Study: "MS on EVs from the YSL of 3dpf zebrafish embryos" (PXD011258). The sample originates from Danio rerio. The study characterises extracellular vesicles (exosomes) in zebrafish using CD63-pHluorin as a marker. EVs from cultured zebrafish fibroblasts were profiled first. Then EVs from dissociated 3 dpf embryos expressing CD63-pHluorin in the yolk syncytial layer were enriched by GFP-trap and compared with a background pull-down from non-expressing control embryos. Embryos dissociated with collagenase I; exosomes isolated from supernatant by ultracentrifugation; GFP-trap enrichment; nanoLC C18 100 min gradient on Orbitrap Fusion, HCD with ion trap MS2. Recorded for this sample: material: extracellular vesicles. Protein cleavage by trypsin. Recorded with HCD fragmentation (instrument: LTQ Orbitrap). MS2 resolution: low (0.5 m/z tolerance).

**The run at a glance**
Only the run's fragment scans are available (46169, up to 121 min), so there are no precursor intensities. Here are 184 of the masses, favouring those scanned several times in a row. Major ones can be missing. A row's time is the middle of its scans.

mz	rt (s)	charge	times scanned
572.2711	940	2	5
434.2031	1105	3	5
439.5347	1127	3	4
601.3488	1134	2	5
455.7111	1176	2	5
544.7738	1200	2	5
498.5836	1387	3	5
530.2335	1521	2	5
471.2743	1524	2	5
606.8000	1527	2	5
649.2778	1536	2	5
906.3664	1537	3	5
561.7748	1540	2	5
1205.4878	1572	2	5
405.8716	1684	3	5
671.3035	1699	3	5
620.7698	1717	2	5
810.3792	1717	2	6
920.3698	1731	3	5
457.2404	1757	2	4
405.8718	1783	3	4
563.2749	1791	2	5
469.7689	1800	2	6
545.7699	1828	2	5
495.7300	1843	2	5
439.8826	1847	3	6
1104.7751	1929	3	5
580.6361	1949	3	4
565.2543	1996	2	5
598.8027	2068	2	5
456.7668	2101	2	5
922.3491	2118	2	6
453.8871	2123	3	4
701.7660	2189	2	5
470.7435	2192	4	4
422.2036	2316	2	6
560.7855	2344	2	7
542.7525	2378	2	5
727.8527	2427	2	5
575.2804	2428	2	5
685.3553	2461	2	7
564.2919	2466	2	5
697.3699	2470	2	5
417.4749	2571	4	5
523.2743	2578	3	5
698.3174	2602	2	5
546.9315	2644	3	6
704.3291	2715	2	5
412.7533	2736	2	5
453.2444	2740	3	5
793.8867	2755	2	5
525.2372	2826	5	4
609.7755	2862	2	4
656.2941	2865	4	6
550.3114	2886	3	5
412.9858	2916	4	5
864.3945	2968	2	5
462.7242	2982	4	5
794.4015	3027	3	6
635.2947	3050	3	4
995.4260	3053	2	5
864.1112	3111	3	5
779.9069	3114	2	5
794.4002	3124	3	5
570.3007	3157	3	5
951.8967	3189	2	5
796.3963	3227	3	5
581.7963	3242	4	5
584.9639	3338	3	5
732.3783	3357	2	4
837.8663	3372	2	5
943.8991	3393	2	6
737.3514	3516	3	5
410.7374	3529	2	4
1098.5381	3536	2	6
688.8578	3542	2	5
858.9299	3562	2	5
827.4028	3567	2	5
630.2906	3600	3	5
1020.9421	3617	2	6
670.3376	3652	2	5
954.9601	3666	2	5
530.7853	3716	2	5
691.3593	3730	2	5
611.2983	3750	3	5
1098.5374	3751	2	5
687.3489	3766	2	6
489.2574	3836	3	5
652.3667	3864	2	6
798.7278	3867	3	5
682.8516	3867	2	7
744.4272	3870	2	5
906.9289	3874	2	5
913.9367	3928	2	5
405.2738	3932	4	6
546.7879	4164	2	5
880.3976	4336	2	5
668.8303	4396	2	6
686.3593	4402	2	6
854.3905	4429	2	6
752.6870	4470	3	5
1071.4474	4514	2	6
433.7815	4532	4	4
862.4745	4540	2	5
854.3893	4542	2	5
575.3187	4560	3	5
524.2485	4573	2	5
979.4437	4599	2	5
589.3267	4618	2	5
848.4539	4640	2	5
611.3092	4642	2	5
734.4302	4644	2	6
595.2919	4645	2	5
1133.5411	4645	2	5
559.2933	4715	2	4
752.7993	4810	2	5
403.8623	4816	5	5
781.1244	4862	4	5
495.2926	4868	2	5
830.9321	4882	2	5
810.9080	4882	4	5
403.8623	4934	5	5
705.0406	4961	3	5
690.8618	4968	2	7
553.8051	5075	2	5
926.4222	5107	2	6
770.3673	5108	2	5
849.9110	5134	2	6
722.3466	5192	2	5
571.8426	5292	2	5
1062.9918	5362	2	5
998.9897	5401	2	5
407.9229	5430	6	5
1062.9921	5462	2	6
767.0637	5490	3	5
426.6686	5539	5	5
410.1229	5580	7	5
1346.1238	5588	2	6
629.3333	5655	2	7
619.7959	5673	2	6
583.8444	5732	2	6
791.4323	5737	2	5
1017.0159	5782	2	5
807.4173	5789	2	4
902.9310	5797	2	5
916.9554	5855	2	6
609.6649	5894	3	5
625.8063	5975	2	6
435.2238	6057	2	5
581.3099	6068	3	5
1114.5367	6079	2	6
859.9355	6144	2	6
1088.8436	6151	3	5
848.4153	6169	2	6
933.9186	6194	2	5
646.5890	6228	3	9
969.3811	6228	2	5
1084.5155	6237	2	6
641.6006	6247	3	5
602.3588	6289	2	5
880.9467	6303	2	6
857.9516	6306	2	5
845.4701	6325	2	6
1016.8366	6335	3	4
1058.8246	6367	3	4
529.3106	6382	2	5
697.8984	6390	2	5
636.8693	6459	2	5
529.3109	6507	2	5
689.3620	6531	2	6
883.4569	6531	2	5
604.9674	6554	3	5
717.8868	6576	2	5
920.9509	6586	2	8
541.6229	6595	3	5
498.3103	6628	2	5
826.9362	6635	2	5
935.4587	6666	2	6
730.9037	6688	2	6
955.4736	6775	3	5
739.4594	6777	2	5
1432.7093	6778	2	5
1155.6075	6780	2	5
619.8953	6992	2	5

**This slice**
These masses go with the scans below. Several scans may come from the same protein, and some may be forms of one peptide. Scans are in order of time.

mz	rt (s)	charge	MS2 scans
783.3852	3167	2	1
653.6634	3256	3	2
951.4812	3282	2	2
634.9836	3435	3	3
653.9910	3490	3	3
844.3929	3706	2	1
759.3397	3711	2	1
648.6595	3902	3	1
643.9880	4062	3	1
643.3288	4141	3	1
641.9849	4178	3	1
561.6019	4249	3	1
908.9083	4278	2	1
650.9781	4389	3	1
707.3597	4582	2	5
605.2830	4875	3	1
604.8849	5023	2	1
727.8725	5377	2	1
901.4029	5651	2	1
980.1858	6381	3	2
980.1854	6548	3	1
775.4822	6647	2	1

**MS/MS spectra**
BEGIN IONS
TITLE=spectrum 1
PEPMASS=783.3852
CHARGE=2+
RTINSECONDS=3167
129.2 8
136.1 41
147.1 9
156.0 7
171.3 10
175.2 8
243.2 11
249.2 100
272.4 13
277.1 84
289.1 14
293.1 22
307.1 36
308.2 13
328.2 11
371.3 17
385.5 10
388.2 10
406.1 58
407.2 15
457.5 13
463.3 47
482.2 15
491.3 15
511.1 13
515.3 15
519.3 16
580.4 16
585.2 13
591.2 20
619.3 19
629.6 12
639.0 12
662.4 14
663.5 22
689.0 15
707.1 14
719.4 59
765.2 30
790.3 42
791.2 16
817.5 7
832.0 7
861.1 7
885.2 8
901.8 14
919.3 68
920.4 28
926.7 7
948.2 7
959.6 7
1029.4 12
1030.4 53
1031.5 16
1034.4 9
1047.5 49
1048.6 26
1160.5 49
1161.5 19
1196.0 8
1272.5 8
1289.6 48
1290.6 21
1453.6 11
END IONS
What it could be:
#1 IYELQEAGAQGVC[Carbamidomethyl]K [secure, 99%]
Protein: Vitellogenin 2 (vtg2, Q1MTC4)
Assignments:
m/z 136.1: Y immonium
m/z 147.1: y1
m/z 249.2: a2
m/z 277.1: b2
m/z 289.1: y2-H2O
m/z 307.1: y2
m/z 388.2: b3-H2O or y3-H2O
m/z 406.1: y3 or b3
m/z 463.3: y4
m/z 515.3: y10-H2O(2+)
m/z 519.3: b4
m/z 591.2: y5
m/z 619.3: a5
m/z 662.4: y6
m/z 719.4: y7
m/z 790.3: y8
m/z 791.2: y8 iso1
m/z 919.3: y9
m/z 920.4: y9 iso1
m/z 1029.4: y10-H2O
m/z 1030.4: y10-NH3
m/z 1031.5: y10-NH3 iso1
m/z 1047.5: y10
m/z 1048.6: y10 iso1
m/z 1160.5: y11
m/z 1161.5: y11 iso1
m/z 1272.5: y12-NH3
m/z 1289.6: y12
m/z 1290.6: y12 iso1

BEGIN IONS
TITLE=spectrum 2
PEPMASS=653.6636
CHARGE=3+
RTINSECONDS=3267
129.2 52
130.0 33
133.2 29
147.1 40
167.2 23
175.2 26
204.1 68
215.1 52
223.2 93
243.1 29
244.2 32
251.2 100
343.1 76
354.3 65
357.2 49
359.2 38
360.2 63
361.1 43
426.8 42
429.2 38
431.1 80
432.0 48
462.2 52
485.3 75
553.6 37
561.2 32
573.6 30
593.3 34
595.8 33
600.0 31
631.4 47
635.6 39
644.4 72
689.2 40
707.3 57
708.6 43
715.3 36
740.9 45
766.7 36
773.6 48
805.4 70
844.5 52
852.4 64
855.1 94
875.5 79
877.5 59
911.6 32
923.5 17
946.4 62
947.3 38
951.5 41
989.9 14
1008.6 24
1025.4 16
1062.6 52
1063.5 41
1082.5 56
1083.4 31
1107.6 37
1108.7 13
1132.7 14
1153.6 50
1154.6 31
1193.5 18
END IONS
What it could be:
#1 HLVENNVAMVHDD[Carbamidomethyl]APLK [uncertain, 50%]
#2 HLVENNVAMVHD[Carbamidomethyl]DAPLK [outside chance, 15%]
#3 other [outside chance, 35%]
Positional isomers that this scan does not fully resolve.
Protein: Vitellogenin 2 (vtg2, Q1MTC4), if the peptide is right
Assignments for the leading candidate:
m/z 147.1: y1
m/z 223.2: a2
m/z 243.1: y2-NH3
m/z 354.3: b6(2+)
m/z 357.2: y3
m/z 593.3: b5
m/z 707.3: b6
m/z 715.3: y6
m/z 740.9: y13(2+)
m/z 805.4: y14(2+)
m/z 852.4: y7
m/z 855.1: y15(2+)
m/z 877.5: b8
m/z 911.6: y16(2+)
m/z 951.5: y8
m/z 1008.6: b9
m/z 1082.5: y9
m/z 1083.4: y9 iso1
m/z 1107.6: b10
m/z 1108.7: b10 iso1
m/z 1153.6: y10
m/z 1154.6: y10 iso1

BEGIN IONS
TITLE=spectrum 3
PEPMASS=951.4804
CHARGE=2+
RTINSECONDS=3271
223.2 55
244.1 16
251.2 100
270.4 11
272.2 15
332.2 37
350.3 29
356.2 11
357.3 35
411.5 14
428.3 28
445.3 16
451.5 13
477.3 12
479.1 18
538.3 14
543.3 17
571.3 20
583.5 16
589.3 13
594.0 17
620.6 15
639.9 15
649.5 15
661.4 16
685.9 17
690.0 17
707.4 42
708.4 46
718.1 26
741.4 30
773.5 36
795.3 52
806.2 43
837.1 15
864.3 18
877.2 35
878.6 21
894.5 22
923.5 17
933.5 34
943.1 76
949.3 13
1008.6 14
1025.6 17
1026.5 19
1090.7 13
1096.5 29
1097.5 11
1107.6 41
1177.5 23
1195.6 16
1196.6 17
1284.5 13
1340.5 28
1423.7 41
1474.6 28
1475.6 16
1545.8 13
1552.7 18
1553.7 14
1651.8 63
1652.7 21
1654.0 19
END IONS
What it could be:
#1 HLVENNVAMVHDDAPLK [secure, 99%]
Protein: Vitellogenin 2 (vtg2, Q1MTC4)
Assignments:
m/z 223.2: a2
m/z 251.2: b2
m/z 332.2: b3-H2O
m/z 350.3: b3
m/z 357.3: y3
m/z 428.3: y4
m/z 543.3: y5
m/z 707.4: b6
m/z 773.5: b14(2+)
m/z 795.3: y7
m/z 878.6: b16(2+)
m/z 894.5: y8
m/z 1008.6: b9
m/z 1025.6: y9
m/z 1096.5: y10
m/z 1097.5: y10 iso1
m/z 1107.6: b10
m/z 1195.6: y11
m/z 1423.7: y13
m/z 1474.6: b13
m/z 1475.6: b13 iso1
m/z 1545.8: b14
m/z 1552.7: y14
m/z 1553.7: y14 iso1
m/z 1651.8: y15
m/z 1652.7: y15 iso1

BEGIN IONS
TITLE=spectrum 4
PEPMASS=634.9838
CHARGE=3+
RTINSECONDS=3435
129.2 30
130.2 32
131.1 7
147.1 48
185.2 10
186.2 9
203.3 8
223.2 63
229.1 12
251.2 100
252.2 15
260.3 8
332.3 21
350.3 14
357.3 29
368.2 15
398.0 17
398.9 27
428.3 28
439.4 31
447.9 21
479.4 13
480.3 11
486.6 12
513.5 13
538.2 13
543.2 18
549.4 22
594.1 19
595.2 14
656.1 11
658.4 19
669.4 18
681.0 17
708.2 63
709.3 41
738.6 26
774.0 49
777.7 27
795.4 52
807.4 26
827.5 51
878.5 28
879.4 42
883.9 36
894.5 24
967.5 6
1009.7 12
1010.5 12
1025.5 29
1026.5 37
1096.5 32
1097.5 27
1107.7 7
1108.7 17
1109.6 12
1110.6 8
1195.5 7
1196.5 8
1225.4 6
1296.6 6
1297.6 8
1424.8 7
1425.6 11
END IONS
Against scan 3, the neutral mass is about 0.98 Da heavier. Shared peaks include scan 3's y3, y4, y5, y7, y8, y9, y10 and y11.
What it could be:
#1 HLVEN[Deamidated]NVAMVHDDAPLK [favoured, 70%]
#2 HLVENN[Deamidated]VAMVHDDAPLK [outside chance, 25%]
Positional isomers that this scan does not fully resolve.
Protein: Vitellogenin 2 (vtg2, Q1MTC4)
Assignments for the leading candidate:
m/z 129.2: y1-H2O
m/z 147.1: y1
m/z 223.2: a2
m/z 251.2: b2
m/z 260.3: y2
m/z 332.3: b3-H2O
m/z 350.3: b3
m/z 357.3: y3
m/z 428.3: y4
m/z 447.9: y8(2+)
m/z 479.4: b4
m/z 513.5: y9(2+)
m/z 543.2: y5
m/z 594.1: b5
m/z 658.4: y6
m/z 681.0: b12(2+)
m/z 708.2: b6
m/z 738.6: b13(2+)
m/z 774.0: b14(2+)
m/z 777.7: y14(2+)
m/z 795.4: y7
m/z 807.4: b7
m/z 878.5: b8
m/z 879.4: b16(2+)
m/z 883.9: y16(2+)
m/z 894.5: y8
m/z 1025.5: y9
m/z 1096.5: y10
m/z 1097.5: y10 iso1
m/z 1108.7: b10
m/z 1109.6: b10 iso1
m/z 1195.5: y11
m/z 1424.8: y13

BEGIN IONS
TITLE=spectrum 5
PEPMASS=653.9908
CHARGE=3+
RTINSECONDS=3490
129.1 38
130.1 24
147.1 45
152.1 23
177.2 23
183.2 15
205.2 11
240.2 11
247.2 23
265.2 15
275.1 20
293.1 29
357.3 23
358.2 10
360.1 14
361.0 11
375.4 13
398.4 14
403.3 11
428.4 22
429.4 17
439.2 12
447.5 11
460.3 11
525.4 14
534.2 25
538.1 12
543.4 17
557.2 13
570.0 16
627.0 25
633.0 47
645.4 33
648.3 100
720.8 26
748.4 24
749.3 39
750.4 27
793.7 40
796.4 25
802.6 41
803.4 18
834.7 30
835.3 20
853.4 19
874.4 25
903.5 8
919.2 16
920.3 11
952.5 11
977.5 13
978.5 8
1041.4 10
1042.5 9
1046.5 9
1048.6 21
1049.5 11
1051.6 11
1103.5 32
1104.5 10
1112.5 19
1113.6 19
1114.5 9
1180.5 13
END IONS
Relative to scan 3, this peptide measures about 58.00 Da heavier. Shared peaks include that scan's y3, y4 and y5. Moved by the same mass, divided by the ion's charge: scan 3's b14(2+) to 802.6.
What it could be:
#1 [Acetyl]-HLVENNVAM[Oxidation]VHDDAPLK [favoured, 75%]
#2 other [outside chance, 25%]
Protein: Vitellogenin 2 (vtg2, Q1MTC4), if the peptide is right
Assignments:
m/z 129.1: y1-H2O
m/z 147.1: y1
m/z 152.1: a1
m/z 265.2: a2
m/z 275.1: b2-H2O
m/z 293.1: b2
m/z 357.3: y3
m/z 375.4: b6(2+)
m/z 398.4: y7(2+)
m/z 428.4: y4
m/z 460.3: b8(2+)
m/z 534.2: b9(2+)
m/z 543.4: y5
m/z 648.3: p-H2O(3+)
m/z 749.3: b6
m/z 802.6: b14(2+)
m/z 834.7: y15(2+)
m/z 1041.4: y9
m/z 1042.5: y9 iso1
m/z 1112.5: y10

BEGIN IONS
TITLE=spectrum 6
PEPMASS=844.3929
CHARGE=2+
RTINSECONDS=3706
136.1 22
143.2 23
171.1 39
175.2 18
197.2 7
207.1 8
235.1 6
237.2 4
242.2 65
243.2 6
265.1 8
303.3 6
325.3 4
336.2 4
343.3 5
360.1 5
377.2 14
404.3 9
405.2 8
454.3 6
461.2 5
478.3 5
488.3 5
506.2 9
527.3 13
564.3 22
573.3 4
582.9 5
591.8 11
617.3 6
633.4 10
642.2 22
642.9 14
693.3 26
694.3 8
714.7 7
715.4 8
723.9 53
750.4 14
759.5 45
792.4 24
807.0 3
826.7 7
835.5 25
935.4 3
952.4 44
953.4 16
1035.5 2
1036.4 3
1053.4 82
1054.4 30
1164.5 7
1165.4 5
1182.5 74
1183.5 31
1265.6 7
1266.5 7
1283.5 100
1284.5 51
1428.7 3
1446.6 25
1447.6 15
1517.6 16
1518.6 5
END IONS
What it could be:
#1 GLAYTETC[Carbamidomethyl]VEC[Carbamidomethyl]TKR [secure, 99%]
Protein: Vitellogenin 2 (vtg2, Q1MTC4)
Assignments:
m/z 136.1: Y immonium
m/z 143.2: a2
m/z 171.1: b2
m/z 175.2: y1
m/z 242.2: b3
m/z 303.3: y2
m/z 377.2: a4
m/z 404.3: y3
m/z 405.2: b4
m/z 478.3: a5
m/z 488.3: b5-H2O
m/z 506.2: b5
m/z 527.3: y8(2+)
m/z 564.3: y4
m/z 591.8: y9(2+)
m/z 617.3: b6-H2O
m/z 633.4: y10-H2O(2+)
m/z 642.2: y10(2+)
m/z 693.3: y5
m/z 694.3: y5 iso1
m/z 723.9: y11(2+)
m/z 750.4: y12-H2O(2+)
m/z 759.5: y12(2+)
m/z 792.4: y6
m/z 807.0: y13-H2O(2+)
m/z 835.5: p-H2O(2+)
m/z 935.4: y7-NH3
m/z 952.4: y7
m/z 953.4: y7 iso1
m/z 1035.5: y8-H2O
m/z 1036.4: y8-NH3
m/z 1053.4: y8
m/z 1054.4: y8 iso1
m/z 1164.5: y9-H2O
m/z 1182.5: y9
m/z 1183.5: y9 iso1
m/z 1265.6: y10-H2O
m/z 1283.5: y10
m/z 1428.7: y11-H2O
m/z 1446.6: y11
m/z 1447.6: y11 iso1
m/z 1517.6: y12
m/z 1518.6: y12 iso1

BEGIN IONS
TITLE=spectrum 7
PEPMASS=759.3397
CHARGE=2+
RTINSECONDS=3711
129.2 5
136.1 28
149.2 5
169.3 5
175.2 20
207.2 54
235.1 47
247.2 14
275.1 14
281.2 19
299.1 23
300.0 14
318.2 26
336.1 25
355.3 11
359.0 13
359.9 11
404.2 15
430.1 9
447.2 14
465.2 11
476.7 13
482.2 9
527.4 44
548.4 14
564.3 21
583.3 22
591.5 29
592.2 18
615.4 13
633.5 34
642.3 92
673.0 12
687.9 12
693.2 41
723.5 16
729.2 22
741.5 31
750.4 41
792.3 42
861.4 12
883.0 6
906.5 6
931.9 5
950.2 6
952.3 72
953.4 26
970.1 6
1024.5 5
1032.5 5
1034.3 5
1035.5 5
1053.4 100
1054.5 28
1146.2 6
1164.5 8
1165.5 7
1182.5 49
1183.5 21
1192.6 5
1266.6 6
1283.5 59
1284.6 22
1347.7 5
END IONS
Compared with scan 6, the neutral mass is about 170.11 Da lighter. The peaks in common include that scan's y6, y7, y8, y8(2+), y9, y9(2+), y10 and y10(2+). Shifted by that mass: scan 6's b4 to 235.1 (b2 here), b5 to 336.1 (b3 here).
What it could be:
#1 AYTETC[Carbamidomethyl]VEC[Carbamidomethyl]TKR [secure, 99%]
Protein: Vitellogenin 2 (vtg2, Q1MTC4)
Assignments:
m/z 136.1: Y immonium
m/z 175.2: y1
m/z 207.2: a2
m/z 235.1: b2
m/z 318.2: b3-H2O
m/z 336.1: b3
m/z 404.2: y3
m/z 447.2: b4-H2O
m/z 465.2: b4
m/z 476.7: y7(2+)
m/z 527.4: y8(2+)
m/z 564.3: y4
m/z 592.2: y9(2+)
m/z 642.3: y10(2+)
m/z 693.2: y5
m/z 750.4: p-H2O(2+)
m/z 792.3: y6
m/z 952.3: y7
m/z 953.4: y7 iso1
m/z 1053.4: y8
m/z 1054.5: y8 iso1
m/z 1164.5: y9-H2O
m/z 1182.5: y9
m/z 1183.5: y9 iso1
m/z 1283.5: y10
m/z 1284.6: y10 iso1

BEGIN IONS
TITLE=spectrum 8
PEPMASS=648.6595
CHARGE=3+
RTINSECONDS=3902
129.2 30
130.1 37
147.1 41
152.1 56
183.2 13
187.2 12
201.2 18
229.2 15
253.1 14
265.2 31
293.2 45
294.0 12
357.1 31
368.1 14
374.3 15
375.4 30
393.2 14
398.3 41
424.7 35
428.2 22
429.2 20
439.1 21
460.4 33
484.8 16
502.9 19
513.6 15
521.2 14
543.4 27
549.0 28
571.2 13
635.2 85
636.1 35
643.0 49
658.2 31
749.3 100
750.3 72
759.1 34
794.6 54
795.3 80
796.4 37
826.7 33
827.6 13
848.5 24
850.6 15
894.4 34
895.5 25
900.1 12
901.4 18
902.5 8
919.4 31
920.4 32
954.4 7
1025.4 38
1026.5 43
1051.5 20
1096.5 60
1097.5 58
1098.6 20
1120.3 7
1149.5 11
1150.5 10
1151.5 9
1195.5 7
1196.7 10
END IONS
What it could be:
#1 [Acetyl]-HLVENNVAMVHDDAPLK [uncertain, 45%]
#2 other [uncertain, 55%]
Protein: Vitellogenin 2 (vtg2, Q1MTC4), if the peptide is right
Assignments:
m/z 147.1: y1
m/z 152.1: a1
m/z 265.2: a2
m/z 293.2: b2
m/z 357.1: y3
m/z 375.4: b6(2+)
m/z 398.3: y7(2+)
m/z 424.7: b7(2+)
m/z 428.2: y4
m/z 460.4: b8(2+)
m/z 513.6: y9(2+)
m/z 521.2: b4
m/z 543.4: y5
m/z 549.0: y10(2+)
m/z 635.2: b5
m/z 636.1: b5 iso1
m/z 643.0: p-H2O(3+)
m/z 658.2: y6
m/z 749.3: b6
m/z 759.1: b13(2+)
m/z 794.6: b14(2+)
m/z 795.3: y7
m/z 796.4: y7 iso1
m/z 826.7: y15(2+)
m/z 894.4: y8
m/z 895.5: y8 iso1
m/z 901.4: b8-H2O
m/z 902.5: b8-H2O iso1
m/z 919.4: b8
m/z 1025.4: y9
m/z 1096.5: y10
m/z 1149.5: b10
m/z 1195.5: y11

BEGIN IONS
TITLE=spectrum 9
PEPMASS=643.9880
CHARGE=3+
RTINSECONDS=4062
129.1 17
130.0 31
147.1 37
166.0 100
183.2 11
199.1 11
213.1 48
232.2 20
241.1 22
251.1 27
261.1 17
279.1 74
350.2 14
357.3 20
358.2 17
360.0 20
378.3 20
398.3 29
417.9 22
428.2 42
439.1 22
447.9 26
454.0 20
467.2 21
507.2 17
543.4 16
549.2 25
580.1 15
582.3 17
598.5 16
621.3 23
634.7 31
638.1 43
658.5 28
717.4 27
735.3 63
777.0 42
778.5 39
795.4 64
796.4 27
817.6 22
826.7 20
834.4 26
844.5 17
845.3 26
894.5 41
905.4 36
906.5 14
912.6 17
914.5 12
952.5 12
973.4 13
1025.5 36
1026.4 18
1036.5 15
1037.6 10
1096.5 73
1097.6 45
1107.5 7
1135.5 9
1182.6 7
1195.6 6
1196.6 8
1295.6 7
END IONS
Compared with scan 3, this peptide measures about 28.00 Da heavier. Recurring here: scan 3's y3, y4, y5, y7, y8, y9, y10 and y11. Shifted by that mass: that scan's b2 to 279.1, b3 to 378.3, b6 to 735.3, b9 to 1036.5, b10 to 1135.5.
What it could be:
#1 [Formyl]-HLVENNVAMVHDDAPLK [favoured, 80%]
#2 other [outside chance, 20%]
Protein: Vitellogenin 2 (vtg2, Q1MTC4), if the peptide is right
Assignments:
m/z 129.1: y1-H2O
m/z 130.0: y1-NH3
m/z 147.1: y1
m/z 166.0: b1
m/z 251.1: a2
m/z 261.1: b2-H2O
m/z 279.1: b2
m/z 350.2: a3
m/z 357.3: y3
m/z 378.3: b3
m/z 398.3: y7(2+)
m/z 417.9: b7(2+)
m/z 428.2: y4
m/z 447.9: y8(2+)
m/z 507.2: b4
m/z 543.4: y5
m/z 549.2: y10(2+)
m/z 598.5: y11(2+)
m/z 621.3: b5
m/z 638.1: p-H2O(3+)
m/z 658.5: y6
m/z 735.3: b6
m/z 777.0: y14(2+)
m/z 778.5: b14-H2O(2+)
m/z 795.4: y7
m/z 796.4: y7 iso1
m/z 834.4: b7
m/z 894.5: y8
m/z 905.4: b8
m/z 906.5: b8 iso1
m/z 1025.5: y9
m/z 1026.4: y9 iso1
m/z 1036.5: b9
m/z 1037.6: b9 iso1
m/z 1096.5: y10
m/z 1097.6: y10 iso1
m/z 1107.5: a10
m/z 1135.5: b10
m/z 1195.6: y11

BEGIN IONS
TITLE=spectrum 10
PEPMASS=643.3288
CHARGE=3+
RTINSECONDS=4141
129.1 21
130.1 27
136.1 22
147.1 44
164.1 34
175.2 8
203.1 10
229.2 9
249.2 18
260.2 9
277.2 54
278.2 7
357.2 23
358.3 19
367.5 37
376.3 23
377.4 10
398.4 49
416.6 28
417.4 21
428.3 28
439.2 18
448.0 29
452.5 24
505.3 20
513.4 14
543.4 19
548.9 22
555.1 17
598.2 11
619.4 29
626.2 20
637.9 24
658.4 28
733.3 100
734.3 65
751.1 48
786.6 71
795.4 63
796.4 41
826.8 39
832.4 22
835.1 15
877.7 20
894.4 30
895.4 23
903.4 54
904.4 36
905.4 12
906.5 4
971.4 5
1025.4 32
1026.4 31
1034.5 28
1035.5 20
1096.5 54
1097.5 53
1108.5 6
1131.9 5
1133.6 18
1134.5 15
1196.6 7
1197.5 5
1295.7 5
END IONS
What it could be:
#1 [Delta:H(2)C(2)]-HLVENNVAMVHDDAPLK [uncertain, 50%]
#2 other [uncertain, 50%]
Protein: Vitellogenin 2 (vtg2, Q1MTC4), if the peptide is right
Assignments:
m/z 129.1: y1-H2O
m/z 130.1: y1-NH3
m/z 136.1: a1
m/z 147.1: y1
m/z 164.1: b1
m/z 249.2: a2
m/z 260.2: y2
m/z 277.2: b2
m/z 357.2: y3
m/z 367.5: b6(2+)
m/z 376.3: b3
m/z 398.4: y7(2+)
m/z 416.6: b7(2+)
m/z 428.3: y4
m/z 439.2: y8-NH3(2+) or y8-H2O(2+)
m/z 448.0: y8(2+)
m/z 452.5: b8(2+)
m/z 505.3: b4
m/z 513.4: y9(2+)
m/z 543.4: y5
m/z 548.9: y10(2+)
m/z 598.2: y11(2+)
m/z 619.4: b5
m/z 658.4: y6
m/z 733.3: b6
m/z 751.1: b13(2+)
m/z 786.6: b14(2+)
m/z 795.4: y7
m/z 796.4: y7 iso1
m/z 826.8: y15(2+)
m/z 832.4: b7
m/z 835.1: b15(2+)
m/z 894.4: y8
m/z 903.4: b8
m/z 904.4: b8 iso1
m/z 1025.4: y9
m/z 1034.5: b9
m/z 1035.5: b9 iso1
m/z 1096.5: y10
m/z 1133.6: b10
m/z 1134.5: b10 iso1

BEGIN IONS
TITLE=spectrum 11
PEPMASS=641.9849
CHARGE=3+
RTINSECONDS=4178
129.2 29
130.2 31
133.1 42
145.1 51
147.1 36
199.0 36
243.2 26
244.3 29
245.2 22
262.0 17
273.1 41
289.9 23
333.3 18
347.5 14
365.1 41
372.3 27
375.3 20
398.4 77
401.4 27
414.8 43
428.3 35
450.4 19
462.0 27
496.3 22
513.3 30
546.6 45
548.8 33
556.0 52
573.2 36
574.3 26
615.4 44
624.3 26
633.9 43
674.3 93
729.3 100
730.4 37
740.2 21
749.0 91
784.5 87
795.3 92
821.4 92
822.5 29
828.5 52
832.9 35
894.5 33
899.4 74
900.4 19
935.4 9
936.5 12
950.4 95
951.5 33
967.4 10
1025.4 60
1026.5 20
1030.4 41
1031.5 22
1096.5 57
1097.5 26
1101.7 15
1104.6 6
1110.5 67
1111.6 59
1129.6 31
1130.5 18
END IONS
What it could be: unidentified

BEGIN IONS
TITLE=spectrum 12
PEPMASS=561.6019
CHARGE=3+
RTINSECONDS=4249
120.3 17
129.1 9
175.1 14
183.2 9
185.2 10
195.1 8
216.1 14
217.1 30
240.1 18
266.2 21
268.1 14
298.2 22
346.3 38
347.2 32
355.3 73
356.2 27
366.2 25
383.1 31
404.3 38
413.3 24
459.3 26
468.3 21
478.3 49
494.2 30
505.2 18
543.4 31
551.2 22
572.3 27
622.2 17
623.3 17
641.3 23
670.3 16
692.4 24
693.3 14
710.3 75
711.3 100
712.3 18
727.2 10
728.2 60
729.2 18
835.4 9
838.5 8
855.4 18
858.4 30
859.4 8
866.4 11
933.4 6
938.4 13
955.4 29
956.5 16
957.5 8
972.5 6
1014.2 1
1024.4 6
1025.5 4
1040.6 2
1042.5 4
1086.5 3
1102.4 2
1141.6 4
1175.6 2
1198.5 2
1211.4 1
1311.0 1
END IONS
What it could be:
#1 EVHQFSPFNEIHGAA [secure, 99%]
Protein: Vitellogenin 2 (vtg2, Q1MTC4)
Assignments:
m/z 355.3: y4
m/z 366.2: b3
m/z 404.3: b7-H2O(2+)
m/z 413.3: b7(2+)
m/z 468.3: y5
m/z 478.3: y9(2+)
m/z 494.2: b4
m/z 543.4: b9(2+)
m/z 623.3: b5-H2O
m/z 641.3: b5
m/z 710.3: b6-H2O
m/z 711.3: y7
m/z 712.3: y7 iso1
m/z 728.2: b6 or y13(2+)
m/z 858.4: y8
m/z 859.4: y8 iso1
m/z 938.4: y9-NH3
m/z 955.4: y9
m/z 956.5: y9 iso1
m/z 972.5: b8
m/z 1024.4: y10-H2O
m/z 1025.5: y10-H2O iso1
m/z 1042.5: y10
m/z 1086.5: b9
m/z 1198.5: b10-NH3

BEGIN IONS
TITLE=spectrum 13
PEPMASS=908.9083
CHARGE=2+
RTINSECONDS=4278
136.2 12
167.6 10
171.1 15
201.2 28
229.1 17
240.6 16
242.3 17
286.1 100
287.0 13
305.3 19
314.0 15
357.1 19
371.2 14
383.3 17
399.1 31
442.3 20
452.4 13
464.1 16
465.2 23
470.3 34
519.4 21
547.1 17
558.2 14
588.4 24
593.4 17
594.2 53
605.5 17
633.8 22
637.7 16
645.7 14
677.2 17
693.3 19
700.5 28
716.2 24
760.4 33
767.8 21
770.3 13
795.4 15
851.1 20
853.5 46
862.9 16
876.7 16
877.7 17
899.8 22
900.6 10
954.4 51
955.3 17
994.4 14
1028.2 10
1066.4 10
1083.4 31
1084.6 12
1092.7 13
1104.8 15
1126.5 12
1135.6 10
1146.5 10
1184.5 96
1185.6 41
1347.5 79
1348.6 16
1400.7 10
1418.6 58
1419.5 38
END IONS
What it could be: not identified

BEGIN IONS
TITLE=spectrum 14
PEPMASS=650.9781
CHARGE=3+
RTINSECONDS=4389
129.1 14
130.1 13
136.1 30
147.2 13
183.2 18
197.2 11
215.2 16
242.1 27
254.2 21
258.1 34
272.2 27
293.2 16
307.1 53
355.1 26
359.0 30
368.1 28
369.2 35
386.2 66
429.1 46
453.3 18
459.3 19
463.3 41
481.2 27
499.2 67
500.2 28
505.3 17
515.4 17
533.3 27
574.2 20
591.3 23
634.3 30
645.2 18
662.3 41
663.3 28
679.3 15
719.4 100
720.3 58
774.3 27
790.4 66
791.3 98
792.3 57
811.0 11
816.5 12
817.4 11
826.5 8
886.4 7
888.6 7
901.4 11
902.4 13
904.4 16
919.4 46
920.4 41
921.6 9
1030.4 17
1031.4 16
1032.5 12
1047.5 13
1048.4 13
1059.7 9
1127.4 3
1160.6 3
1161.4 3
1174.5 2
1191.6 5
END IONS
Relative to scan 1, the neutral mass is about 385.16 Da heavier. Shared peaks include that scan's y2, y4, y5, y7, y8, y9, y10 and y11.
What it could be:
#1 [Acetyl]-TQNIYELQEAGAQGVC[Carbamidomethyl]K [favoured, 75%]
#2 other [outside chance, 25%]
Protein: Vitellogenin 2 (vtg2, Q1MTC4), if the peptide is right
Assignments:
m/z 129.1: y1-H2O
m/z 136.1: Y immonium
m/z 147.2: y1
m/z 254.2: b2-H2O
m/z 272.2: b2
m/z 307.1: y2
m/z 368.1: b3-H2O
m/z 386.2: b3
m/z 463.3: y4
m/z 481.2: b4-H2O
m/z 499.2: b4
m/z 500.2: b4 iso1
m/z 515.4: y10-H2O(2+)
m/z 574.2: y5-NH3
m/z 591.3: y5
m/z 634.3: a5
m/z 662.3: y6 or b5
m/z 719.4: y7
m/z 720.3: y7 iso1
m/z 774.3: b6-NH3
m/z 790.4: y8
m/z 791.3: b6
m/z 792.3: b6 iso1
m/z 886.4: b7-H2O
m/z 901.4: y9-H2O
m/z 902.4: y9-NH3
m/z 904.4: b7 or y16(2+)
m/z 919.4: y9
m/z 1030.4: y10-NH3
m/z 1047.5: y10
m/z 1160.6: y11
m/z 1161.4: b9

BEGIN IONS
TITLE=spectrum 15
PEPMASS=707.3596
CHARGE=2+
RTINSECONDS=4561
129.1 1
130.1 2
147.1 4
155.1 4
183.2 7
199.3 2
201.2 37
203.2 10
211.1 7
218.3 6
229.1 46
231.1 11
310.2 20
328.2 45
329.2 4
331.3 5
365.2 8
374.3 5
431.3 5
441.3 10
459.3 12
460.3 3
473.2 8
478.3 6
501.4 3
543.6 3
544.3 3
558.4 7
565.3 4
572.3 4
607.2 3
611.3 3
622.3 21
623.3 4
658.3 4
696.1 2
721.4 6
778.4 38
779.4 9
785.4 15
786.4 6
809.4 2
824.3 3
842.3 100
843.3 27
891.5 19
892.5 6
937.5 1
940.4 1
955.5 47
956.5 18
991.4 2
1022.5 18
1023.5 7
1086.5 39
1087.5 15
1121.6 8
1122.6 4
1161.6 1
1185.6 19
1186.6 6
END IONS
What it could be:
#1 EVVMLGYGSM[Oxidation]IAK [secure, 99%]
Protein: Vitellogenin 2 (vtg2, Q1MTC4)
Assignments:
m/z 129.1: y1-H2O
m/z 147.1: y1
m/z 201.2: a2
m/z 211.1: b2-H2O
m/z 218.3: y2
m/z 229.1: b2
m/z 310.2: b3-H2O
m/z 328.2: b3
m/z 331.3: y3
m/z 431.3: a4
m/z 441.3: b4-H2O
m/z 459.3: b4
m/z 478.3: y4
m/z 544.3: a5
m/z 565.3: y5
m/z 572.3: b5
m/z 611.3: b6-H2O
m/z 622.3: y6
m/z 623.3: y6 iso1
m/z 785.4: y7
m/z 786.4: y7 iso1
m/z 824.3: y8-H2O
m/z 842.3: y8
m/z 843.3: y8 iso1
m/z 937.5: y9-H2O
m/z 955.5: y9
m/z 956.5: y9 iso1
m/z 1086.5: y10
m/z 1087.5: y10 iso1
m/z 1185.6: y11
m/z 1186.6: y11 iso1

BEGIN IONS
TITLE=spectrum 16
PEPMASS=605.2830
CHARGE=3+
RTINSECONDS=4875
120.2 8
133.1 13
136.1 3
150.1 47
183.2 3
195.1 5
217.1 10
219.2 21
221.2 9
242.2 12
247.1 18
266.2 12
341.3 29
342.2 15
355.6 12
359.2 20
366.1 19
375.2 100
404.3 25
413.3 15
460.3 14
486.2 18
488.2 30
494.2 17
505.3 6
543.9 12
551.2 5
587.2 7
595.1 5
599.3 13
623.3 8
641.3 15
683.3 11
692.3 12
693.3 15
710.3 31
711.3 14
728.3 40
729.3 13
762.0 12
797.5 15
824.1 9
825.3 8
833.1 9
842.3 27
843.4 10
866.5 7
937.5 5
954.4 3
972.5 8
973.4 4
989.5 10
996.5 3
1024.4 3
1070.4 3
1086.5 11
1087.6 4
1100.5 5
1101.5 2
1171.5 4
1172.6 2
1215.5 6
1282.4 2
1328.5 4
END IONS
Compared with scan 12, the neutral mass is about 131.04 Da heavier. Recurring here: that scan's b3, b4, b5 and b8. Shifted by that mass: scan 12's y4 to 486.2 (y5 here), y7 to 842.3 (y8 here), y8 to 989.5 (y9 here).
What it could be:
#1 EVHQFSPFNEIHGAAM [probable, 95%]
Protein: Vitellogenin 2 (vtg2, Q1MTC4)
Assignments:
m/z 150.1: y1
m/z 221.2: y2
m/z 366.1: b3
m/z 413.3: b7(2+) or y8-NH3(2+)
m/z 486.2: y5
m/z 494.2: b4
m/z 543.9: y10(2+) or b9(2+)
m/z 587.2: y11(2+)
m/z 623.3: b5-H2O
m/z 641.3: b5
m/z 710.3: b6-H2O or y7-H2O
m/z 728.3: y7 or b6
m/z 762.0: b13(2+)
m/z 797.5: b14(2+)
m/z 824.1: b15-H2O(2+)
m/z 833.1: b15(2+)
m/z 842.3: y8
m/z 843.4: y8 iso1
m/z 954.4: b8-H2O
m/z 972.5: b8
m/z 973.4: b8 iso1
m/z 989.5: y9
m/z 1086.5: y10 or b9
m/z 1215.5: b10
m/z 1328.5: b11

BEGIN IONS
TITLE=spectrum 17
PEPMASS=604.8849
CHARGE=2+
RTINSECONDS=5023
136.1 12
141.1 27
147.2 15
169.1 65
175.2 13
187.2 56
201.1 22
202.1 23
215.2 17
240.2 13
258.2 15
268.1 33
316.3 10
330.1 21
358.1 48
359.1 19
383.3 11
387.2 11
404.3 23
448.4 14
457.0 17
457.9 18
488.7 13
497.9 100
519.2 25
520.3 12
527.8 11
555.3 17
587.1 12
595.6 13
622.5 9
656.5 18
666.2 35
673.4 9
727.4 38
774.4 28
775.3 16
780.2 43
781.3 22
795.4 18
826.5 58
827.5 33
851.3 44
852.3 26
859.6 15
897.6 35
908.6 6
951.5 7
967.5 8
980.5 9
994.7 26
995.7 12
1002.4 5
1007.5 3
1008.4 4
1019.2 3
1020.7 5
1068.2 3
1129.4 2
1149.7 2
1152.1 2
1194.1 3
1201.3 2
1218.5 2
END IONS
What it could be:
#1 TLPAVATPVVLK [secure, 99%]
Protein: Vitellogenin 2 (vtg2, Q1MTC4)
Assignments:
m/z 147.2: y1
m/z 187.2: a2
m/z 215.2: b2
m/z 383.3: b4
m/z 497.9: y10(2+)
m/z 555.3: y5
m/z 656.5: y6
m/z 727.4: y7
m/z 826.5: y8
m/z 827.5: y8 iso1
m/z 897.6: y9
m/z 994.7: y10
m/z 995.7: y10 iso1

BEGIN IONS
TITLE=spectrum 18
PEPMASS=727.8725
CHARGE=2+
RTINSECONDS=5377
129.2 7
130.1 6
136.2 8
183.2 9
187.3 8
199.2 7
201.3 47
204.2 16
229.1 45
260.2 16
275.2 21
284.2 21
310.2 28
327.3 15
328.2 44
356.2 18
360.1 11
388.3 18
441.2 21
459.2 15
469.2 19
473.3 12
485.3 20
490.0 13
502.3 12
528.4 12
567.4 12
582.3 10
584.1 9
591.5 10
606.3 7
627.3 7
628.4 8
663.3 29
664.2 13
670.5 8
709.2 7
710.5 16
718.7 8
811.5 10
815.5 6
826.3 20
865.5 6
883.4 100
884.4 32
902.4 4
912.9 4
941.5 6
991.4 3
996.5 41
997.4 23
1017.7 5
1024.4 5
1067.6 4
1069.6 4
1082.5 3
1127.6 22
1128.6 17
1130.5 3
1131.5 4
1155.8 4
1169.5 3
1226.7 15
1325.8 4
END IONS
What it could be: none found

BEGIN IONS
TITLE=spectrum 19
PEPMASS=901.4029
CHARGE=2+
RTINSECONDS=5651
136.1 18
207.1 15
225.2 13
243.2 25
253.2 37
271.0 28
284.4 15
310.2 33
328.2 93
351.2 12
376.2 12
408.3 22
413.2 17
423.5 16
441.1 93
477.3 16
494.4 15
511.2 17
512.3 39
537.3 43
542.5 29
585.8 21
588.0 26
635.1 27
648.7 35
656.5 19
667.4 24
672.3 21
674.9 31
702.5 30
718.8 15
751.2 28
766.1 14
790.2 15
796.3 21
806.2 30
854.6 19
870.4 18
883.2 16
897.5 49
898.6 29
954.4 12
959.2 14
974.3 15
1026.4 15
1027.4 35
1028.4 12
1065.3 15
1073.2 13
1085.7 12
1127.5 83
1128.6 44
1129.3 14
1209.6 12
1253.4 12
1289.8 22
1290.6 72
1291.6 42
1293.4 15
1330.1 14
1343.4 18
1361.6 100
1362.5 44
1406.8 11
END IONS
What it could be:
#1 [Acetyl]-DIGLAYTETC[Carbamidomethyl]VEC[Carbamidomethyl]TK [favoured, 65%]
#2 other [outside chance, 35%]
Protein: Vitellogenin 2 (vtg2, Q1MTC4), if the peptide is right
Assignments:
m/z 136.1: Y immonium
m/z 243.2: a2
m/z 253.2: b2-H2O
m/z 271.0: b2
m/z 310.2: b3-H2O
m/z 328.2: b3
m/z 408.3: y3
m/z 413.2: a4
m/z 441.1: b4
m/z 494.4: b5-H2O
m/z 512.3: b5
m/z 537.3: y4
m/z 796.3: y6
m/z 897.5: y7
m/z 898.6: y7 iso1
m/z 1026.4: y8
m/z 1127.5: y9
m/z 1128.6: y9 iso1
m/z 1290.6: y10
m/z 1291.6: y10 iso1
m/z 1361.6: y11
m/z 1362.5: y11 iso1

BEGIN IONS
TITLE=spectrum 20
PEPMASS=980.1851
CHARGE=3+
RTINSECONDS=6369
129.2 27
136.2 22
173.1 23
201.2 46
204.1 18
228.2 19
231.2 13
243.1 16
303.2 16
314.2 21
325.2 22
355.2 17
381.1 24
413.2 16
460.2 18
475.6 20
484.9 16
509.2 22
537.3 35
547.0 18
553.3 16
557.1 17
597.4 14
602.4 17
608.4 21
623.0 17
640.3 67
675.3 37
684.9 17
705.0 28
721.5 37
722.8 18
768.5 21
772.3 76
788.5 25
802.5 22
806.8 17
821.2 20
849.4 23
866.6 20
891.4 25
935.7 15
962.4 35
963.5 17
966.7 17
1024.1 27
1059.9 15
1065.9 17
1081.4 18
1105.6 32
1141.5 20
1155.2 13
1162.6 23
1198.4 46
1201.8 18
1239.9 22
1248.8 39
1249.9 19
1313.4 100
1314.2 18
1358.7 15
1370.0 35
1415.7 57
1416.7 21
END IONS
What it could be: unassigned

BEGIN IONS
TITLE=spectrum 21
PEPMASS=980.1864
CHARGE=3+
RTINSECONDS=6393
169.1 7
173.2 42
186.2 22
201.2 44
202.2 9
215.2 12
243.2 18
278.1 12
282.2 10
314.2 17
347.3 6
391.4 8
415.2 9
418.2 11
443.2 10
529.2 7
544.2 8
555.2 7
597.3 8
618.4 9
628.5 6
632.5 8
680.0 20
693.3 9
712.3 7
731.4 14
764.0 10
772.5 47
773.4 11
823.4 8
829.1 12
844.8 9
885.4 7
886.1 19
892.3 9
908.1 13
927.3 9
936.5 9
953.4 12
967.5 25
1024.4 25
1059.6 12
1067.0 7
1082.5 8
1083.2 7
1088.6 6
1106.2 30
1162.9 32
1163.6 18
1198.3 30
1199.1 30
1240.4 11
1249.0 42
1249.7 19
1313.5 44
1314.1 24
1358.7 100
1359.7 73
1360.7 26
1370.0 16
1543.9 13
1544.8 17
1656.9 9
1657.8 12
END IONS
What it could be:
#1 SLIETANYNYIIK[Carbamidomethyl]PSDSGALIAEATVK [probable, 90%]
Protein: Vitellogenin 2 (vtg2, Q1MTC4)
Assignments:
m/z 173.2: a2
m/z 201.2: b2
m/z 314.2: b3
m/z 347.3: y3
m/z 415.2: a4
m/z 418.2: y4
m/z 443.2: b4
m/z 529.2: y5-H2O
m/z 544.2: b5
m/z 597.3: b6-H2O
m/z 618.4: y6
m/z 680.0: y14(2+)
m/z 712.3: b7-NH3
m/z 731.4: y7
m/z 772.5: y15(2+)
m/z 829.1: y16(2+)
m/z 885.4: y17(2+)
m/z 892.3: b8
m/z 967.5: y18(2+)
m/z 1024.4: y19(2+)
m/z 1059.6: y11
m/z 1162.9: y21(2+)
m/z 1198.3: y22(2+)
m/z 1249.0: y23(2+)
m/z 1313.5: y24(2+)
m/z 1358.7: y14
m/z 1359.7: y14 iso1
m/z 1370.0: y25(2+)
m/z 1543.9: y15
m/z 1656.9: y16

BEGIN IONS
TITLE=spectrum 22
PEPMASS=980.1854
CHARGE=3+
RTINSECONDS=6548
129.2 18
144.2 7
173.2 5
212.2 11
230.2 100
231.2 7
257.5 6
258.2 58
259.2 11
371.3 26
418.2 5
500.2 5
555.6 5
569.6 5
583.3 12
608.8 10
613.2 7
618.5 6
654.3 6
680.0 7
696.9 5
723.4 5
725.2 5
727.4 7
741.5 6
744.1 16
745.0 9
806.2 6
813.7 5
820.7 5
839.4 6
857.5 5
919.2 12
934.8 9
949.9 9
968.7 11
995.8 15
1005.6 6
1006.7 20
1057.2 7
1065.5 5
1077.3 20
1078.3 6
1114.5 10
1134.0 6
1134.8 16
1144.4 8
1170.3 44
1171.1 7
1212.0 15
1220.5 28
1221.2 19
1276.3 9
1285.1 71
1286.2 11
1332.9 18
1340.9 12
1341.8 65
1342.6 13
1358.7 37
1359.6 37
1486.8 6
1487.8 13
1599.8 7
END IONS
Same precursor as scan 21, but 3 min later. A modification may sit on another residue here, which would move the fragments between the two sites. The peaks in common include scan 21's y4, y6, y14 and y14(2+).
What it could be:
#1 [Carbamidomethyl]-SLIETANYNYIIKPSDSGALIAEATVK [favoured, 70%]
#2 other [outside chance, 30%]
Protein: Vitellogenin 2 (vtg2, Q1MTC4), if the peptide is right
Assignments:
m/z 129.2: y1-H2O
m/z 230.2: a2
m/z 258.2: b2
m/z 371.3: b3
m/z 418.2: y4
m/z 500.2: b4
m/z 583.3: b5-H2O
m/z 618.5: y6
m/z 654.3: b6-H2O
m/z 680.0: y14(2+)
m/z 744.1: y15(2+)
m/z 839.4: b14(2+)
m/z 995.8: y19(2+)
m/z 1077.3: y20(2+)
m/z 1134.0: y21(2+)
m/z 1220.5: y23(2+)
m/z 1285.1: y24(2+)
m/z 1358.7: y14
m/z 1359.6: y14 iso1
m/z 1486.8: y15
m/z 1599.8: y16

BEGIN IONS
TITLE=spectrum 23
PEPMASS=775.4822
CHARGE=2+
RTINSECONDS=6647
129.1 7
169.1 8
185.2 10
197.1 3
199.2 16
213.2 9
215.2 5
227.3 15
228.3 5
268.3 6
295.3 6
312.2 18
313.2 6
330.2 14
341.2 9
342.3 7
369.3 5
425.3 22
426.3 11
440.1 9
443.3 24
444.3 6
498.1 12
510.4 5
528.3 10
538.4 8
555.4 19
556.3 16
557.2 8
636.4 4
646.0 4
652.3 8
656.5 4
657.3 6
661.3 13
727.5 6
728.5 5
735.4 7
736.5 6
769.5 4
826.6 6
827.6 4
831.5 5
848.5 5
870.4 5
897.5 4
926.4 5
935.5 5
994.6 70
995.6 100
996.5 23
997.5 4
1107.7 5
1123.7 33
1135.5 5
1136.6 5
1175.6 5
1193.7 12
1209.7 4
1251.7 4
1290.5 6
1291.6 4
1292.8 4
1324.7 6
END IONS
Relative to scan 17, the neutral mass is about 341.19 Da heavier. The peaks in common include scan 17's y5, y6, y7, y8, y9, y10 and y10(2+).
What it could be:
#1 LLDTLPAVATPVVLK [secure, 99%]
Protein: Vitellogenin 2 (vtg2, Q1MTC4)
Assignments:
m/z 129.1: y1-H2O
m/z 199.2: a2
m/z 227.3: b2
m/z 341.2: y3-H2O
m/z 425.3: b4-H2O
m/z 443.3: b4
m/z 444.3: b4 iso1
m/z 498.1: y10(2+)
m/z 528.3: a5
m/z 538.4: y5-NH3 or b5-H2O
m/z 555.4: y5
m/z 636.4: b6-NH3
m/z 656.5: y6
m/z 727.5: y7
m/z 826.6: y8
m/z 827.6: y8 iso1
m/z 897.5: y9
m/z 994.6: y10
m/z 995.6: b10
m/z 996.5: b10 iso1
m/z 1107.7: y11

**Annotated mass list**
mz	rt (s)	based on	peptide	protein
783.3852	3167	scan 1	IYELQEAGAQGVC[Carbamidomethyl]K	vtg2
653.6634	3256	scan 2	HLVENNVAMVHDD[Carbamidomethyl]APLK (only a guess)	vtg2, if the peptide is right
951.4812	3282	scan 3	HLVENNVAMVHDDAPLK	vtg2
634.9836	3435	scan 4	HLVEN[Deamidated]NVAMVHDDAPLK (site uncertain)	vtg2
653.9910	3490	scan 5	[Acetyl]-HLVENNVAM[Oxidation]VHDDAPLK (uncertain)	vtg2, if the peptide is right
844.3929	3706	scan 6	GLAYTETC[Carbamidomethyl]VEC[Carbamidomethyl]TKR	vtg2
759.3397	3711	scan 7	AYTETC[Carbamidomethyl]VEC[Carbamidomethyl]TKR	vtg2
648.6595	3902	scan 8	[Acetyl]-HLVENNVAMVHDDAPLK (only a guess)	vtg2, if the peptide is right
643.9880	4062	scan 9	[Formyl]-HLVENNVAMVHDDAPLK (uncertain)	vtg2, if the peptide is right
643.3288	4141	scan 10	[Delta:H(2)C(2)]-HLVENNVAMVHDDAPLK (only a guess)	vtg2, if the peptide is right
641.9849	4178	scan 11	unlabelled	-
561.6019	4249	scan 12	EVHQFSPFNEIHGAA	vtg2
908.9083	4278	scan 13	unlabelled	-
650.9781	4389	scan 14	[Acetyl]-TQNIYELQEAGAQGVC[Carbamidomethyl]K (uncertain)	vtg2, if the peptide is right
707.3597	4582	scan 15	EVVMLGYGSM[Oxidation]IAK	vtg2
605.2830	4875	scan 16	EVHQFSPFNEIHGAAM	vtg2
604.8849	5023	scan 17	TLPAVATPVVLK	vtg2
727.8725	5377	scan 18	unlabelled	-
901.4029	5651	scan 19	[Acetyl]-DIGLAYTETC[Carbamidomethyl]VEC[Carbamidomethyl]TK (uncertain)	vtg2, if the peptide is right
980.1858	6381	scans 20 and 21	SLIETANYNYIIK[Carbamidomethyl]PSDSGALIAEATVK	vtg2
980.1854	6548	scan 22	[Carbamidomethyl]-SLIETANYNYIIKPSDSGALIAEATVK (uncertain)	vtg2, if the peptide is right
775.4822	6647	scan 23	LLDTLPAVATPVVLK	vtg2

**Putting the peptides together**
- Scans 1, 3, 4, 6, 7, 12, 15, 16, 17, 21 and 23: 10 peptides of Vitellogenin 2 (vtg2, Q1MTC4). These scans cover residues 150-163, 197-210, 213-255, 316-332, 365-379 and 433-445 of its 1631 residues. Scans 2, 5, 8, 9, 10, 14, 19 and 22 may belong here too.